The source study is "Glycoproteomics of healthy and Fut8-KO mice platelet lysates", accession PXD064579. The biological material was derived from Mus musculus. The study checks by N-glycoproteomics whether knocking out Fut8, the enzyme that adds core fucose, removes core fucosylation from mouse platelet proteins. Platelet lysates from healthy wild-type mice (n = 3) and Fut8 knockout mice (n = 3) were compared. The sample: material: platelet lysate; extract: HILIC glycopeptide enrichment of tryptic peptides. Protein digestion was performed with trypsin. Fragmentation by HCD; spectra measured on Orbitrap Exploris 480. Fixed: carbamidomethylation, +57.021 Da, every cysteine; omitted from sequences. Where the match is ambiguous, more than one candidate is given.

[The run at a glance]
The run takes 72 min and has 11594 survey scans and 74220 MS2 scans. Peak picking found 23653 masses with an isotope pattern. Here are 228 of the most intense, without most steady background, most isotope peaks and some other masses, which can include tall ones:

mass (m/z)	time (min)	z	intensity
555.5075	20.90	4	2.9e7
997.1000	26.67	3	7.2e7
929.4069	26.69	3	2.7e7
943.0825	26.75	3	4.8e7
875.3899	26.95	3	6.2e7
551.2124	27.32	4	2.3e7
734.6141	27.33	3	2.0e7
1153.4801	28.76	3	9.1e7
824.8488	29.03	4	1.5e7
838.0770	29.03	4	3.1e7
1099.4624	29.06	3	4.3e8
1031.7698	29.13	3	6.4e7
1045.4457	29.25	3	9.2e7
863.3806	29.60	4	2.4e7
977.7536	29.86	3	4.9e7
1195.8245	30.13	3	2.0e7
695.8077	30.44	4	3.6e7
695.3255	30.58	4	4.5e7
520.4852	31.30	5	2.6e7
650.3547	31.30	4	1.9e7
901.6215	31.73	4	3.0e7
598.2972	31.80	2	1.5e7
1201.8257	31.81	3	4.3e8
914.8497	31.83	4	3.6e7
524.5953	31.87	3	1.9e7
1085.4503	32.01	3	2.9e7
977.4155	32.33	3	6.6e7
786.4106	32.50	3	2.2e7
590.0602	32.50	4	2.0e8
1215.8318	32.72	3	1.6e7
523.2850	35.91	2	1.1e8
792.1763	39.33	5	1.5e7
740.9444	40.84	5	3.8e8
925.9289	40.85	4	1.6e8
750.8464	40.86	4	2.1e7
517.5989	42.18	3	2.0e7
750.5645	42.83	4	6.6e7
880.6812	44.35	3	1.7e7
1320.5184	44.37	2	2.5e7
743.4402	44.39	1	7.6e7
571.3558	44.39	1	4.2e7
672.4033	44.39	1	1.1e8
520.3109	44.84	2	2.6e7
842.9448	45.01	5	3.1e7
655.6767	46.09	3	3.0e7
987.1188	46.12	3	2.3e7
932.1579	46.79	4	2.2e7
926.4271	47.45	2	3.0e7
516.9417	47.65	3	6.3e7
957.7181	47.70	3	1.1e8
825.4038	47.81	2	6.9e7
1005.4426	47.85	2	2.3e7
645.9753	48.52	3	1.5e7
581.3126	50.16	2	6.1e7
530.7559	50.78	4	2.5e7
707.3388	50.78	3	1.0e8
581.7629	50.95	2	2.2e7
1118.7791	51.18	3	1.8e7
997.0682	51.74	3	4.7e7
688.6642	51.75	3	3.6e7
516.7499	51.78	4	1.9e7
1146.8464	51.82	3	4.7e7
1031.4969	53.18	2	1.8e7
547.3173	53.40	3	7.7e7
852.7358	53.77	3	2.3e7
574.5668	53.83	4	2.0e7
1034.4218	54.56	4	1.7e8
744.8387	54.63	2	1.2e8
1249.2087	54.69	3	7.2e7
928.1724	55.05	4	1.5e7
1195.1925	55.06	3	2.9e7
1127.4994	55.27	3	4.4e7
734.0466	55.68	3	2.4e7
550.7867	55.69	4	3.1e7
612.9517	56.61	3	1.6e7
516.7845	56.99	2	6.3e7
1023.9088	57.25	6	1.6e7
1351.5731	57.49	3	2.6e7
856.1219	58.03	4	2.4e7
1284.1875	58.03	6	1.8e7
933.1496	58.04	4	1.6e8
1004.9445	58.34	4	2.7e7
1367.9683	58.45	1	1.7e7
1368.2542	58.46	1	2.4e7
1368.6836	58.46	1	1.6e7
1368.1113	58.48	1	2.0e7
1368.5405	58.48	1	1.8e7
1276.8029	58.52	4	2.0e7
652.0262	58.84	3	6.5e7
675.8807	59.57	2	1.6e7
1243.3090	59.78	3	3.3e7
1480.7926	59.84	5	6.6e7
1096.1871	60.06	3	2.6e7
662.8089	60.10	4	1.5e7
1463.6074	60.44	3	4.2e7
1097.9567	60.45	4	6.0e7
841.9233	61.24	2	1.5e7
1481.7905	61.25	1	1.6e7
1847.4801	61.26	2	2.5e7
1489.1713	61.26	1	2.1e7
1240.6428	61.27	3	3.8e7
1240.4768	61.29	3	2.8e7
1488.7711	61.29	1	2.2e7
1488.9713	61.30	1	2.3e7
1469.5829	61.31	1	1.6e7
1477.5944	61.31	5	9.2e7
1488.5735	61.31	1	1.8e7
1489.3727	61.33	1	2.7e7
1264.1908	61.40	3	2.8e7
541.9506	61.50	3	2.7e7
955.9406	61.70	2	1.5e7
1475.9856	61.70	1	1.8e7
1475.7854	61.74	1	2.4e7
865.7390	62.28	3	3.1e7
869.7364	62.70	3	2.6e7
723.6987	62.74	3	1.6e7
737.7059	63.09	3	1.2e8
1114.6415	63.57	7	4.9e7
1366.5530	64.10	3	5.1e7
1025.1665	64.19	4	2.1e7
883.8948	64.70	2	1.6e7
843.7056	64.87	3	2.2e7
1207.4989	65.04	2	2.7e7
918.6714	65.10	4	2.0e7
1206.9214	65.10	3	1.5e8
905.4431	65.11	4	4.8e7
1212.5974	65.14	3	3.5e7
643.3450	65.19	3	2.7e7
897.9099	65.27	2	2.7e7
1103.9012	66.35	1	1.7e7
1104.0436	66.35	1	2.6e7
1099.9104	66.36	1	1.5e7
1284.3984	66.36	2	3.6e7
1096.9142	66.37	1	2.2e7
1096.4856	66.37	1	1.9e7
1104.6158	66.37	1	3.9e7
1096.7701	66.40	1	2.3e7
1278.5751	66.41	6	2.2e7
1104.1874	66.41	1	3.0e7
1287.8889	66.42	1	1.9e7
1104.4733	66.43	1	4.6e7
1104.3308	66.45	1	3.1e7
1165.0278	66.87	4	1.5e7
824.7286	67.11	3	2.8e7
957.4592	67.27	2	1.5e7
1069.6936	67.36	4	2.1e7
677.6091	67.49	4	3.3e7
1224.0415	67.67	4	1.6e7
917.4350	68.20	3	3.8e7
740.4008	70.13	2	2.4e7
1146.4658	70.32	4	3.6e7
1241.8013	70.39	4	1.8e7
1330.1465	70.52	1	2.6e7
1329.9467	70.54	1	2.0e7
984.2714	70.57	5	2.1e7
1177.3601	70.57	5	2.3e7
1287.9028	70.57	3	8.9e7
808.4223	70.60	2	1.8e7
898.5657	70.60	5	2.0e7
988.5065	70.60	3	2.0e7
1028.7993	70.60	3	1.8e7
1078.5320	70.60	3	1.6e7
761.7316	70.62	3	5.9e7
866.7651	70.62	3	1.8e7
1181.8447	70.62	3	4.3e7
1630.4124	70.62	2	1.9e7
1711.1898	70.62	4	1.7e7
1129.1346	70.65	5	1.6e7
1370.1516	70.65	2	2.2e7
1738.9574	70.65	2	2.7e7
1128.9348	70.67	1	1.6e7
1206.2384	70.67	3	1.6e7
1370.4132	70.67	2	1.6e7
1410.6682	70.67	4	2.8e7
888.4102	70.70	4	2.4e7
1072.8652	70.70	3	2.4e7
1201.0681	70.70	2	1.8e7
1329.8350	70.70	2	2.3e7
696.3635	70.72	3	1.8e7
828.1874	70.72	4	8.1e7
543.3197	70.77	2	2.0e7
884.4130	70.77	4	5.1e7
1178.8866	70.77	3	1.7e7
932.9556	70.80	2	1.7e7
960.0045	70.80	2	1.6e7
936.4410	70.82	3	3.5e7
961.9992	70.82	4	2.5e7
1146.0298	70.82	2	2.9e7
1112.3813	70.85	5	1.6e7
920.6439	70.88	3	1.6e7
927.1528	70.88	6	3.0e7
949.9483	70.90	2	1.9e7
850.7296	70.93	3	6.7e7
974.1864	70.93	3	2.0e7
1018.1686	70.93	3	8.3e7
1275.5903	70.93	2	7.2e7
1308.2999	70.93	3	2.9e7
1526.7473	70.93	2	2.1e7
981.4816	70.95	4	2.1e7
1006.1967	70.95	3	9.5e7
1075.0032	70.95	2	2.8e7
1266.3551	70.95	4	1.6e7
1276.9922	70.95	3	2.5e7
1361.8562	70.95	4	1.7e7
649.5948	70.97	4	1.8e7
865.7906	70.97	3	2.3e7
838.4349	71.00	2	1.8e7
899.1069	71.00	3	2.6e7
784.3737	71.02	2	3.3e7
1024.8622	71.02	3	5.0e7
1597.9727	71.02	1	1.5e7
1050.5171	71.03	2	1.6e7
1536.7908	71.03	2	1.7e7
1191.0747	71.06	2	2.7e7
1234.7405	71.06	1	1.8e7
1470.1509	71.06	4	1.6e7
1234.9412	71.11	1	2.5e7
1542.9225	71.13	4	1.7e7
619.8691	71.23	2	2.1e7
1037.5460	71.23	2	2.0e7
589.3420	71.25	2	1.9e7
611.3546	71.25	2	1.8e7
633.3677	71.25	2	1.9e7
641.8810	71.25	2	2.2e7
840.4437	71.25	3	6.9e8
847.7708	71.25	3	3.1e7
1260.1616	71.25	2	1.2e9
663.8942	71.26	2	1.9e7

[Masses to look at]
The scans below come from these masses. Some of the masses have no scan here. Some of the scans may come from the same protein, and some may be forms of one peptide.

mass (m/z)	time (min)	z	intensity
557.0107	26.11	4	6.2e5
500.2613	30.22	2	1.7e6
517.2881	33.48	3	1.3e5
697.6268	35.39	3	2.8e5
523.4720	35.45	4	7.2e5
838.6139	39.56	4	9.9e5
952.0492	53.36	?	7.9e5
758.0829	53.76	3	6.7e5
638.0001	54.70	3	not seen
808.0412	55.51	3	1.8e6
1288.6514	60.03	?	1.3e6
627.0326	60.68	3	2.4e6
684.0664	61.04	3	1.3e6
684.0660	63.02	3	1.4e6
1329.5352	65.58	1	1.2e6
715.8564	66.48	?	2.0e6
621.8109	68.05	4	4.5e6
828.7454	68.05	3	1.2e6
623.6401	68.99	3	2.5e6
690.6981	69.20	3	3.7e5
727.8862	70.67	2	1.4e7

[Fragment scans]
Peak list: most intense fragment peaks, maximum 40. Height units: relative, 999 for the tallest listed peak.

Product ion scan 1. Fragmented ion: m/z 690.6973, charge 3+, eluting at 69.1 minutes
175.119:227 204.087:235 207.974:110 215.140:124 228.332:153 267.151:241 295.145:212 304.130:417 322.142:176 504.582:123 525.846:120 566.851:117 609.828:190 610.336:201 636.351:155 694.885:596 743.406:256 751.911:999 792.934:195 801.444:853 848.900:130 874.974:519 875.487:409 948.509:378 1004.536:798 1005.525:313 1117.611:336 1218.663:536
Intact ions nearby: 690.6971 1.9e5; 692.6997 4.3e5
Peaks accounted for: 751.91: y14^2+ | 801.44: y15^2+ | 1004.54: y9 | 694.89: y13^2+ | 1218.66: y11 | 874.97: y16^2+ | 304.13: b3-H2O | 948.51: y17^2+ | 1117.61: y10 | 743.41: y14-NH3^2+ | 267.15: internal-FF-CO | 175.12: y1 | 295.15: internal-FF | 792.93: y15-NH3^2+ | 609.83: y11^2+ | 322.14: b3 | 215.14: internal-LT
Proposed peptides:
1) SSFFVNGLTLGGQKCSVIR: firm
Source protein: Profilin-1 (Pfn1, P62962)

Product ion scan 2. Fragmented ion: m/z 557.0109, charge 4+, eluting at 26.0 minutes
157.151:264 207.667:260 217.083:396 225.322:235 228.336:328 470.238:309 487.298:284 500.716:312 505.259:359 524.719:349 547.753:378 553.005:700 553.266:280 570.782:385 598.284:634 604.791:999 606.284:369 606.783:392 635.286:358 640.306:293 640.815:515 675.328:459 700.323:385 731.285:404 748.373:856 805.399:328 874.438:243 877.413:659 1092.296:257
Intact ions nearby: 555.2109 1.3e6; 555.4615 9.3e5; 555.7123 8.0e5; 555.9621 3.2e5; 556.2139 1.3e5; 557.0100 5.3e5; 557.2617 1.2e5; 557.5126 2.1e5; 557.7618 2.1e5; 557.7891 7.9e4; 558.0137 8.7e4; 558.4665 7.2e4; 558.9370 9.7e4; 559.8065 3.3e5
Peaks accounted for: 604.79: y10^2+ | 748.37: y6 | 877.41: y7 | 731.29: b6 | 606.78: b11^2+ 13C | 547.75: y9-NH3^2+ | 606.28: b11^2+ | 635.29: y5 | 805.40: y14^2+ | 500.72: b9-NH3^2+ | 640.31: y11^2+
Proposed peptides:
1) KDEENDSKAPPHELTEEEK: good
Source protein: Cytoplasmic dynein 1 intermediate chain 2 (Dync1i2, O88487)

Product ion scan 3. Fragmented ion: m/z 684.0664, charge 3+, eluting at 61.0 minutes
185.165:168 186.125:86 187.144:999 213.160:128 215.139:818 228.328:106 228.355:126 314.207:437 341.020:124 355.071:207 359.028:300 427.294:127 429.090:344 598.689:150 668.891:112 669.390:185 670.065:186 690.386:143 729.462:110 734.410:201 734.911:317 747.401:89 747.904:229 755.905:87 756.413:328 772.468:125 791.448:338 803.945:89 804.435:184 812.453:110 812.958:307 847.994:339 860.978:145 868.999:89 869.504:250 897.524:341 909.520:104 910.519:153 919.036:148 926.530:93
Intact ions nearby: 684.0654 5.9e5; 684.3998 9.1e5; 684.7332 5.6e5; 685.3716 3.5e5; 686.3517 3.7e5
Peaks accounted for: 187.14: a2 | 215.14: b2 | 314.21: b3 | 690.39: y13^2+ | 427.29: b4 | 772.47: y7 | 812.45: y15^2+ | 909.52: y8 | 869.00: y16^2+ | 747.40: y14-NH3^2+ | 803.95: y15-NH3^2+ | 755.91: y14^2+
Proposed peptides:
1) TLVLLMGKEGVHGGLINK[Carbamyl]K: speculative
2) TLVLLMGKEGVHGGLINKK[Carbamyl]: speculative
Source protein: Profilin-1 (Pfn1, P62962), if the peptide is right

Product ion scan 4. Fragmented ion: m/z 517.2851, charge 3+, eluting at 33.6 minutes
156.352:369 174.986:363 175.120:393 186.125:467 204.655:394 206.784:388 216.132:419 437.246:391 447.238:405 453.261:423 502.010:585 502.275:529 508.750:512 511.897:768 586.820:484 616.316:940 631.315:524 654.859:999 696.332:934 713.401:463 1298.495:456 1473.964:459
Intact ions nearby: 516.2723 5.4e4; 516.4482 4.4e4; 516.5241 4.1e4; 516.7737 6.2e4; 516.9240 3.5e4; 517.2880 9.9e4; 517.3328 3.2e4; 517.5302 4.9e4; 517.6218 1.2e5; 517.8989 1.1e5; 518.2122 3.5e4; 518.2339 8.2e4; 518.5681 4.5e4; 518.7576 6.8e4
Peaks accounted for: none
Proposed peptides: not identified

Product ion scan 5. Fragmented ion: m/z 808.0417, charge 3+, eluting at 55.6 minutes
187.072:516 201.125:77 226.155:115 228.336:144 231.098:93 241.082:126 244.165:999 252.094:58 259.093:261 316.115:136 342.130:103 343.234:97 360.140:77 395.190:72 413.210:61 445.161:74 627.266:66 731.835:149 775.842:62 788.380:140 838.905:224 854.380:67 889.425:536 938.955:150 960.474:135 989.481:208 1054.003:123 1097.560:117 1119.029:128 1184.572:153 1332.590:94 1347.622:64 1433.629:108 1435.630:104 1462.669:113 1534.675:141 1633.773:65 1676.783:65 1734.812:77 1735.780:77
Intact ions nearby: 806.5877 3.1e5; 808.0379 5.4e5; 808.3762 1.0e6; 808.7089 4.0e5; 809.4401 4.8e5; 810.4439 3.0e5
Peaks accounted for: 244.17: y2 | 889.43: y15^2+ | 187.07: b2 | 259.09: internal-EE | 838.91: y14^2+ | 989.48: y17^2+ | 1184.57: y10 | 938.96: y16^2+ | 731.84: y12^2+ | 788.38: y13^2+ | 316.12: b3 | 960.47: y8 | 241.08: internal-EE-H2O | 1054.00: y18^2+ | 1097.56: y9 | 226.16: y2-H2O | 1462.67: y12 | 342.13: internal-EET-H2O | 343.23: y3 | 231.10: internal-ET | 360.14: internal-EET | 201.13: internal-TV | 445.16: b4 | 627.27: b6-H2O | 1676.78: y14 | 1347.62: y11
Proposed peptides:
1) GEEETVTTLDYSHCSLEQVPK: firm
Source protein: Erbin (Erbin, Q80TH2)

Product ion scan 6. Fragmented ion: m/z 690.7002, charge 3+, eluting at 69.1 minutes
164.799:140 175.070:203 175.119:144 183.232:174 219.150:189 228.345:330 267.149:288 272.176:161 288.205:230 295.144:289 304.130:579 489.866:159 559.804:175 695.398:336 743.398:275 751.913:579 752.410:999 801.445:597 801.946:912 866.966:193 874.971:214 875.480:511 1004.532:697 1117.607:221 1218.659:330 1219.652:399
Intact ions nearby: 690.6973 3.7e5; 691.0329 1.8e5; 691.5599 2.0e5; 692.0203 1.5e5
The same precursor as scan 1 and at about the same time. The peaks in common include scan 1's y1, y9, y10, y11, y14^2+, y15^2+ and y16^2+.
Peaks accounted for: 752.41: y14^2+ 13C | 801.95: y15^2+ 13C | 1004.53: y9 | 801.45: y15^2+ | 304.13: b3-H2O | 751.91: y14^2+ | 1219.65: y11 13C | 1218.66: y11 | 295.14: internal-FF | 267.15: internal-FF-CO | 743.40: y14-NH3^2+ | 288.21: y2 | 1117.61: y10 | 874.97: y16^2+ | 175.07: b2 | 175.12: y1
Proposed peptides:
1) SSFFVNGLTLGGQKCSVIR: firm
Source protein: Profilin-1 (Pfn1, P62962)

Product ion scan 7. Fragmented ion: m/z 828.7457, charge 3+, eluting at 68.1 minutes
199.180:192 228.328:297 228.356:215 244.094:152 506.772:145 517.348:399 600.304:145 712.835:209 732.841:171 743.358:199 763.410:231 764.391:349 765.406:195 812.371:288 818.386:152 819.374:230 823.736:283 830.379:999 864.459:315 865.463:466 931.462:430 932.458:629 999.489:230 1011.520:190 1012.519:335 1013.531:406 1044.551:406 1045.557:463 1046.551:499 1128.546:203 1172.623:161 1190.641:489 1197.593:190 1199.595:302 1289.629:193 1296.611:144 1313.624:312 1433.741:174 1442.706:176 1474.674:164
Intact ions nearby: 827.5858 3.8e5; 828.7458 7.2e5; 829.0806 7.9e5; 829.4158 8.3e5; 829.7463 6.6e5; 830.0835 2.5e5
Peaks accounted for: 1046.55: b9 13C2 | 1045.56: b9 13C | 931.46: b8 | 1044.55: b9 | 517.35: y4 | 864.46: y7 | 763.41: y6 | 1011.52: y8 | 1197.59: y10 | 1172.62: b10 | 818.39: b7
Proposed peptides:
1) CSVIRDSLLQDGEFTMDLRTK: good
Source protein: Profilin-1 (Pfn1, P62962)

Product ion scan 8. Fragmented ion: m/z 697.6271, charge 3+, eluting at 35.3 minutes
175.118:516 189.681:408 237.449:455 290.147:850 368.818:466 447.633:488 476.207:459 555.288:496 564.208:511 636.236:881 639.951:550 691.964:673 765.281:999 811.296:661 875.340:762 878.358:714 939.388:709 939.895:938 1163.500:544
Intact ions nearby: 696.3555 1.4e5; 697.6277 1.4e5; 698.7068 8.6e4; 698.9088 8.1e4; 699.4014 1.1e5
Peaks accounted for: 765.28: y6 | 939.90: y15^2+ 13C | 636.24: y5 | 290.15: y2 | 875.34: y14^2+ | 878.36: y7 | 939.39: y15^2+ | 691.96: precursor-NH3^3+ | 1163.50: y10 | 175.12: y1 | 476.21: y4
Proposed peptides:
1) VNKECCHGDLLECADDR: firm
Source protein: Albumin (Alb, P07724)

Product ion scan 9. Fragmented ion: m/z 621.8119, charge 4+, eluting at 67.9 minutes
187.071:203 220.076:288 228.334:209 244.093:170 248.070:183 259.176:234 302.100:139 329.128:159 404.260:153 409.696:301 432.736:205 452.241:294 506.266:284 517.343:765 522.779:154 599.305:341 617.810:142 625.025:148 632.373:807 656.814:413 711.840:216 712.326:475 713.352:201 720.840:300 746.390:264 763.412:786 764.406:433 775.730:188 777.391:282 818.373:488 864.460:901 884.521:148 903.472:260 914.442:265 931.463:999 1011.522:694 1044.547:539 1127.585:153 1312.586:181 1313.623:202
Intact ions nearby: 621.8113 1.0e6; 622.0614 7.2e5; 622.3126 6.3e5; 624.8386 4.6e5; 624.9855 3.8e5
The same neutral mass as scan 7, at another charge and at about the same time. Shared peaks include that scan's b7, b8, b9, y4, y6, y7 and y8.
Peaks accounted for: 931.46: b8 | 864.46: y7 | 632.37: y5 | 763.41: y6 | 517.34: y4 | 1011.52: y8 | 1044.55: b9 | 818.37: b7 | 712.33: y12-NH3^2+ | 656.81: y11^2+ | 599.31: y10^2+ | 409.70: b7^2+ | 720.84: y12^2+ | 220.08: a2 | 506.27: y8^2+ | 777.39: y13^2+ | 914.44: b8-NH3 | 746.39: y19^3+ | 903.47: a8 | 259.18: y4^2+ | 711.84: y12-H2O^2+ | 432.74: y7^2+ | 187.07: internal-GE | 248.07: b2 | 244.09: internal-QD | 329.13: b3-H2O | 522.78: b9^2+ | 404.26: y3 | 302.10: internal-DGE
Proposed peptides:
1) CSVIRDSLLQDGEFTMDLRTK: firm
Source protein: Profilin-1 (Pfn1, P62962)

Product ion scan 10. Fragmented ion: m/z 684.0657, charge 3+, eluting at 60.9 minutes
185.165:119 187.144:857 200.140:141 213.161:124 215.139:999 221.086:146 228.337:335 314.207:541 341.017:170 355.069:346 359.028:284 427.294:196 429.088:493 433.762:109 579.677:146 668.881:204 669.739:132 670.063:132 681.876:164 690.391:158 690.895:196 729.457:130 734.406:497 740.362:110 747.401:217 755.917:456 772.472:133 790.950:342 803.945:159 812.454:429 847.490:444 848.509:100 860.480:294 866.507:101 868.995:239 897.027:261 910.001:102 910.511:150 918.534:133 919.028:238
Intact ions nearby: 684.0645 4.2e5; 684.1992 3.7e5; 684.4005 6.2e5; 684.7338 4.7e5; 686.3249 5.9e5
Peaks accounted for: none
Proposed peptides: no reliable match

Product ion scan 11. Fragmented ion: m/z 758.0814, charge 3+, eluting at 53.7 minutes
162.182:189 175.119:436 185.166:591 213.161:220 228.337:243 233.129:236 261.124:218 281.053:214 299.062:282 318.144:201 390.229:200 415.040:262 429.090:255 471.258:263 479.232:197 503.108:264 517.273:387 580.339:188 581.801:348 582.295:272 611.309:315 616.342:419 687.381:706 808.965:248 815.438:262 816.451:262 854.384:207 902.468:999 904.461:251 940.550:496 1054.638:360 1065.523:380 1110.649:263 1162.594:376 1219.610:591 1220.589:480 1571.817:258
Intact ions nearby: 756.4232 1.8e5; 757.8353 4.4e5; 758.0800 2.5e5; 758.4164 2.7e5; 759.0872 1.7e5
Peaks accounted for: 902.47: y8 | 687.38: y6 | 1219.61: y11 | 185.17: a2 | 940.55: b10 | 175.12: y1 | 616.34: y5 | 517.27: y4 | 1065.52: y9 | 1162.59: y10 | 581.80: y10^2+ | 1110.65: b12 | 815.44: y7 | 1571.82: y15 | 233.13: internal-PY-CO | 213.16: b2 | 261.12: internal-PY | 318.14: internal-GPY
Proposed peptides:
1) VISTTKAPAAIGPYSQAVQVDR: firm
Source protein: 2-iminobutanoate/2-iminopropanoate deaminase (Rida, P52760)

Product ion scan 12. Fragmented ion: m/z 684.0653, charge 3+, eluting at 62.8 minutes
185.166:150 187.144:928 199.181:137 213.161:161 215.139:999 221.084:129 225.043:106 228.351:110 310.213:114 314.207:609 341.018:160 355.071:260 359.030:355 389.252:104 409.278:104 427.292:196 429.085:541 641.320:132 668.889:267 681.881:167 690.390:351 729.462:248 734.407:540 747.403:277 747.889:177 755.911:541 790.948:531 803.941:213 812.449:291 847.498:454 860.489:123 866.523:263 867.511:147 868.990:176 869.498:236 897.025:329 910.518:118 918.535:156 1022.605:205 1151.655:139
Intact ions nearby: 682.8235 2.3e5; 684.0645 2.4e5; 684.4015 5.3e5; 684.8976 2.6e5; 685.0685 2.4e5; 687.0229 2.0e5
Peaks accounted for: 215.14: b2 | 187.14: a2 | 314.21: b3 | 755.91: y14^2+ | 690.39: y13^2+ | 812.45: y15^2+ | 747.40: y14-NH3^2+ | 866.52: y8 | 729.46: y7 | 869.50: y16^2+ 13C | 803.94: y15-NH3^2+ | 1022.61: y10 | 427.29: b4 | 868.99: y16^2+ | 681.88: y13-NH3^2+ | 213.16: internal-LV | 918.54: y17^2+ | 185.17: internal-LV-CO | 1151.66: y11 | 860.49: y16-NH3^2+ | 409.28: b4-H2O | 389.25: y3
Proposed peptides:
1) TLVLLMGK[Carbamyl]EGVHGGLINKK: good
Source protein: Profilin-1 (Pfn1, P62962)

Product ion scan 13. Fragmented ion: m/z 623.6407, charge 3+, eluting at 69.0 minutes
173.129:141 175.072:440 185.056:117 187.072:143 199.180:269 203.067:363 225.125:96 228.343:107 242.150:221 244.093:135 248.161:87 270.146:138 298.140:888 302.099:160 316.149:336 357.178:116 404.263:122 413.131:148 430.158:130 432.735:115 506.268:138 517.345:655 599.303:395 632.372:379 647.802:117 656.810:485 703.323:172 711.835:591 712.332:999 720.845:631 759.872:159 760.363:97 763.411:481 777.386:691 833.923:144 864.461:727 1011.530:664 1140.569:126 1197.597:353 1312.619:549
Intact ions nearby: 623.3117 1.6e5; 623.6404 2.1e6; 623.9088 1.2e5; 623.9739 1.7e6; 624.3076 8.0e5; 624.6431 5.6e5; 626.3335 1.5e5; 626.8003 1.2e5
Relative to scan 7, this peptide measures about 615.32 Da lighter. Recurring here: scan 7's y4, y6, y7, y8 and y10. Shifted by that mass: scan 7's b7 to 203.07 (b2 here), b8 to 316.15 (b3 here).
Peaks accounted for: 712.33: y12-NH3^2+ | 298.14: b3-H2O | 864.46: y7 | 777.39: y13^2+ | 1011.53: y8 | 517.35: y4 | 720.85: y12^2+ | 711.84: y12-H2O^2+ | 1312.62: y11 | 656.81: y11^2+ | 763.41: y6 | 175.07: a2 | 599.30: y10^2+ | 632.37: y5 | 203.07: b2 | 1197.60: y10 | 316.15: b3 | 242.15: internal-LQ | 302.10: internal-DGE | 833.92: y14^2+ | 187.07: internal-GE | 506.27: y8^2+ | 244.09: internal-QD | 430.16: internal-QDGE | 1140.57: y9 | 404.26: y3 | 185.06: b2-H2O | 647.80: y11-H2O^2+ | 357.18: internal-LQD | 432.74: y7^2+ | 248.16: y2
Proposed peptides:
1) DSLLQDGEFTMDLRTK: firm
Source protein: Profilin-1 (Pfn1, P62962)

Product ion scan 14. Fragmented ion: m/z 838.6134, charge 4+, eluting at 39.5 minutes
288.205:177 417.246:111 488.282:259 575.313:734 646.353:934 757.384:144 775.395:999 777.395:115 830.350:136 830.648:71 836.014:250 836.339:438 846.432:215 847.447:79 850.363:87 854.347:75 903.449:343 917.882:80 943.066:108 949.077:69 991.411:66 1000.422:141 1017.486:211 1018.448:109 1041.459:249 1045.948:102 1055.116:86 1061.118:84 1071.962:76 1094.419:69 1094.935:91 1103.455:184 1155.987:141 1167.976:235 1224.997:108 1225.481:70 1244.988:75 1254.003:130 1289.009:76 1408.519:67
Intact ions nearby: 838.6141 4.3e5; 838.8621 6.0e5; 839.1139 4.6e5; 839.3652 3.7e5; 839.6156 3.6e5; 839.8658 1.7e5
Peaks accounted for: 775.40: y7 | 646.35: y6 | 575.31: y5 | 903.45: y9 | 488.28: y4 | 836.01: b23^3+ | 1041.46: b10 | 1167.98: b21^2+ | 846.43: y8 | 1017.49: y10 | 1103.46: b20^2+ | 288.21: y2 | 757.38: y7-H2O | 1155.99: y21^2+ | 417.25: y3 | 1225.00: b22^2+ | 1045.95: b19^2+ | 1094.94: b20-NH3^2+ | 1289.01: b24^2+ | 1244.99: b23-NH3^2+
Proposed peptides:
1) TAM[Oxidation]STPHVAEPAENEHDEQDENGAEASAELR: good
Source protein: Moesin (Msn, P26041)

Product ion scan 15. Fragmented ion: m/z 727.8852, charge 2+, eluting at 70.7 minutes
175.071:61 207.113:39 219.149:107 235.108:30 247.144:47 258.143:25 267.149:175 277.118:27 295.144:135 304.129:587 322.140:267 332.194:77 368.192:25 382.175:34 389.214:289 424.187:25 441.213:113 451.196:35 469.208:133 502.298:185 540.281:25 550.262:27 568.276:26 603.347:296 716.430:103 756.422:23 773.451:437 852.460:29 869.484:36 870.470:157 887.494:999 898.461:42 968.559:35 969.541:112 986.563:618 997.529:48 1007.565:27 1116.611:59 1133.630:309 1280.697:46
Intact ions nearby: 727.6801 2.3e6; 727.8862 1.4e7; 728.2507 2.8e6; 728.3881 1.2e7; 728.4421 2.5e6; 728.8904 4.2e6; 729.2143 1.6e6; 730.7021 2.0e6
Relative to scan 1, the neutral mass is about 615.31 Da lighter. The peaks in common include scan 1's b3. Moved by the same mass: scan 1's y9 to 389.21 (y4 here), y10 to 502.30 (y5 here), y11 to 603.35 (y6 here).
Peaks accounted for: 887.49: y9 | 986.56: y10 | 304.13: b3-H2O | 773.45: y8 | 1133.63: y11 | 603.35: y6 | 389.21: y4 | 322.14: b3 | 502.30: y5 | 267.15: internal-FF-CO | 870.47: y9-NH3 | 295.14: internal-FF | 469.21: b4 | 441.21: a4 | 969.54: y10-NH3 | 219.15: internal-FV-CO | 716.43: y7 | 332.19: y3 | 175.07: b2 | 1116.61: y11-NH3 | 247.14: internal-FV | 1280.70: y12 | 207.11: internal-SF-CO | 869.48: y9-H2O | 968.56: y10-H2O | 451.20: b4-H2O | 382.18: internal-SFF | 235.11: internal-SF | 550.26: b5-H2O | 568.28: b5 | 258.14: y2-NH3 | 540.28: a5 | 756.42: y8-NH3
Proposed peptides:
1) SSFFVNGLTLGGQK: firm
Source protein: Profilin-1 (Pfn1, P62962)

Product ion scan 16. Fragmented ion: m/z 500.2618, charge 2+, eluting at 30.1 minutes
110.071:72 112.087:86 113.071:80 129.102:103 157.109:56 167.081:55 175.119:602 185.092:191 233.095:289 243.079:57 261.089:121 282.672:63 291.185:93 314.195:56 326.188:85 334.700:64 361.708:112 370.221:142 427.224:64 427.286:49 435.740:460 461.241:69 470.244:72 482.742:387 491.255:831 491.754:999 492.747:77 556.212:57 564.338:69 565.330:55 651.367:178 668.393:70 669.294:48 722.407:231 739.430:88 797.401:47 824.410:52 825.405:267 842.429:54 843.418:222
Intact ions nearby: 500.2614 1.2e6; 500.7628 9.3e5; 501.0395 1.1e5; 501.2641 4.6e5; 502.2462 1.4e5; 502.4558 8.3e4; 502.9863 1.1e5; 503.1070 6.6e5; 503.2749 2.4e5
Peaks accounted for: 491.75: precursor-NH3^2+ | 491.26: precursor-H2O^2+ | 175.12: y1 | 435.74: y7^2+ | 233.10: a2 | 825.41: b7 | 722.41: y6-NH3 | 651.37: y5-NH3 | 370.22: y6^2+ | 261.09: b2 | 361.71: y6-NH3^2+ | 291.19: y4^2+ | 739.43: y6 | 112.09: R-NH3 immonium | 326.19: y5-NH3^2+ | 110.07: H immonium | 668.39: y5 | 564.34: y4-NH3 | 427.22: y7-NH3^2+ | 334.70: y5^2+ | 282.67: y4-NH3^2+ | 243.08: b2-H2O | 556.21: b5 | 157.11: y1-H2O | 314.20: y2-NH3 | 427.29: y3-NH3 | 669.29: b6 | 797.40: a7
Proposed peptides:
1) EMASHLRR: firm
Source protein: Profilin-1 (Pfn1, P62962)

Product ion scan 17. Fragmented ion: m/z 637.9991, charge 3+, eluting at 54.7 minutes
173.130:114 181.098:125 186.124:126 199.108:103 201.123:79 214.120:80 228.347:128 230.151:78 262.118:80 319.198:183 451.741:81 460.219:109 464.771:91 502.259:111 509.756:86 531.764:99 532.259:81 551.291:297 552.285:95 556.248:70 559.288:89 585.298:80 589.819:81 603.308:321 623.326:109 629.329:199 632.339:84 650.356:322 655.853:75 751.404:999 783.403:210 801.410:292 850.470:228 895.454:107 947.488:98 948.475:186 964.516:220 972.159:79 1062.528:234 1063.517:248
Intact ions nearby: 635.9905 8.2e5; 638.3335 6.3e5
Peaks accounted for: 751.40: y7 | 650.36: y6 | 603.31: b7 | 551.29: y5 | 801.41: b9 | 1062.53: b11 | 850.47: y8 | 964.52: y9 | 783.40: b9-H2O | 948.48: b10 | 319.20: y3 | 186.12: internal-NV-CO | 181.10: internal-PT-H2O | 460.22: internal-PTFN | 199.11: internal-PT | 531.76: b11^2+ | 947.49: y9-NH3 | 559.29: internal-PTFNV | 632.34: y6-H2O | 262.12: internal-FN | 585.30: b7-H2O | 214.12: internal-NV | 201.12: y2-NH3 | 230.15: b2
Proposed peptides:
1) TKSTGGAPTFNVTVTMTAK: firm
Source protein: Profilin-1 (Pfn1, P62962)

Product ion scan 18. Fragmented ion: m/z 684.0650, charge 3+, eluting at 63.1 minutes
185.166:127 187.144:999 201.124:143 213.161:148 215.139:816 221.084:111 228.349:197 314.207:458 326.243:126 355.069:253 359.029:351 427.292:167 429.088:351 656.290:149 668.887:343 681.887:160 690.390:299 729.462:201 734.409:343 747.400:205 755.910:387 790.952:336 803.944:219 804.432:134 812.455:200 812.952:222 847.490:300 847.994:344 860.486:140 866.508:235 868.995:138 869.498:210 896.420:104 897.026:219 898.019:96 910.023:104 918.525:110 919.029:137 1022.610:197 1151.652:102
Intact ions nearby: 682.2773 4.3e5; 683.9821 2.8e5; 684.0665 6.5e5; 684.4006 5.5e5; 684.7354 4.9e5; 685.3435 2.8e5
The same precursor as scan 12 and at about the same time. Recurring here: that scan's y7, y10, y11, y13^2+, y14^2+, y15^2+, y16^2+ and y17^2+.
Peaks accounted for: 187.14: a2 | 215.14: b2 | 314.21: b3 | 755.91: y14^2+ | 690.39: y13^2+ | 812.95: y15^2+ 13C | 803.94: y15-NH3^2+ | 869.50: y16^2+ 13C | 747.40: y14-NH3^2+ | 729.46: y7 | 812.46: y15^2+ | 1022.61: y10 | 427.29: b4 | 213.16: internal-LV | 860.49: y16-NH3^2+ | 869.00: y16^2+ | 919.03: y17^2+ 13C | 185.17: internal-LV-CO | 326.24: internal-LVL | 918.53: y17^2+ | 910.02: y17-NH3^2+ | 1151.65: y11
Proposed peptides:
1) TLVLLMGK[Carbamyl]EGVHGGLINKK: good
Source protein: Profilin-1 (Pfn1, P62962)

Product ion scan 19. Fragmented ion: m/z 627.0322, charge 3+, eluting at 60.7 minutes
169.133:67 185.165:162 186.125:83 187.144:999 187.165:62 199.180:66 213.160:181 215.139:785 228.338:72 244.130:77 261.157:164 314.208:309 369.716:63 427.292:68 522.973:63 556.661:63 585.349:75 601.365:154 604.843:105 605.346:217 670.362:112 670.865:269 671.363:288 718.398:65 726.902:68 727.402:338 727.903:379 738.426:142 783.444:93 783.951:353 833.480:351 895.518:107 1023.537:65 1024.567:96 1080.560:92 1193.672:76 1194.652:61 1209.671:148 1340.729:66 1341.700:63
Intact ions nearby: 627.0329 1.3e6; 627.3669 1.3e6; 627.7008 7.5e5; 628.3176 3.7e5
Compared with scan 18, the neutral mass is about 171.10 Da lighter. Recurring here: scan 18's b2, b3 and b4. Moved by the same mass, divided by the ion's charge: scan 18's y13^2+ to 604.84 (y12^2+ here), y14^2+ to 670.36 (y13^2+ here), y15^2+ to 726.90 (y14^2+ here), y16^2+ to 783.44 (y15^2+ here).
Peaks accounted for: 187.14: a2 | 215.14: b2 | 314.21: b3 | 213.16: internal-LV | 261.16: y2 | 185.17: internal-LV-CO | 601.37: y6 | 738.43: y7 | 670.36: y13^2+ | 604.84: y12^2+ | 783.44: y15^2+ | 186.13: internal-GK | 244.13: y2-NH3 | 427.29: b4 | 726.90: y14^2+ | 369.72: y7^2+
Proposed peptides:
1) TLVLLMGKEGVHGGLINK: good
Source protein: Profilin-1 (Pfn1, P62962)

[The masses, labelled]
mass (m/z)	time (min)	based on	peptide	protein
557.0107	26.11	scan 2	KDEENDSKAPPHELTEEEK	Dync1i2
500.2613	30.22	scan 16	EMASHLRR	Pfn1
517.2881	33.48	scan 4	unknown	-
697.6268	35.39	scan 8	VNKECCHGDLLECADDR	Alb
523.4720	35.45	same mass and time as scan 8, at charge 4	VNKECCHGDLLECADDR	Alb
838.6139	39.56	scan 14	TAM[Oxidation]STPHVAEPAENEHDEQDENGAEASAELR	Msn
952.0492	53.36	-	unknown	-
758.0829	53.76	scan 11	VISTTKAPAAIGPYSQAVQVDR	Rida
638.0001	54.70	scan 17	TKSTGGAPTFNVTVTMTAK	Pfn1
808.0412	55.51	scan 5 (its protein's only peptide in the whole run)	GEEETVTTLDYSHCSLEQVPK	Erbin (rests on one peptide)
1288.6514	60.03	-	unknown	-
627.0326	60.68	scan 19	TLVLLMGKEGVHGGLINK	Pfn1
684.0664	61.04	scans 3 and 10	TLVLLMGKEGVHGGLINK[Carbamyl]K (only a guess)	Pfn1, if the peptide is right
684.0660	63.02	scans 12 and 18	TLVLLMGK[Carbamyl]EGVHGGLINKK	Pfn1
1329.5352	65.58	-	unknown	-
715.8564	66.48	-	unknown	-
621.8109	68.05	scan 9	CSVIRDSLLQDGEFTMDLRTK	Pfn1
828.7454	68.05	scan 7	CSVIRDSLLQDGEFTMDLRTK	Pfn1
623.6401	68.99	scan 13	DSLLQDGEFTMDLRTK	Pfn1
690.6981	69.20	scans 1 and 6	SSFFVNGLTLGGQKCSVIR	Pfn1
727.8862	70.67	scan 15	SSFFVNGLTLGGQK	Pfn1

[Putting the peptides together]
- Scans 1, 6, 7, 9, 12, 13, 15, 16, 17, 18 and 19: 8 peptides of Profilin-1 (Pfn1, P62962). These scans cover residues 57-127 and 130-137 of its 140 residues. Scan 3 may belong here too.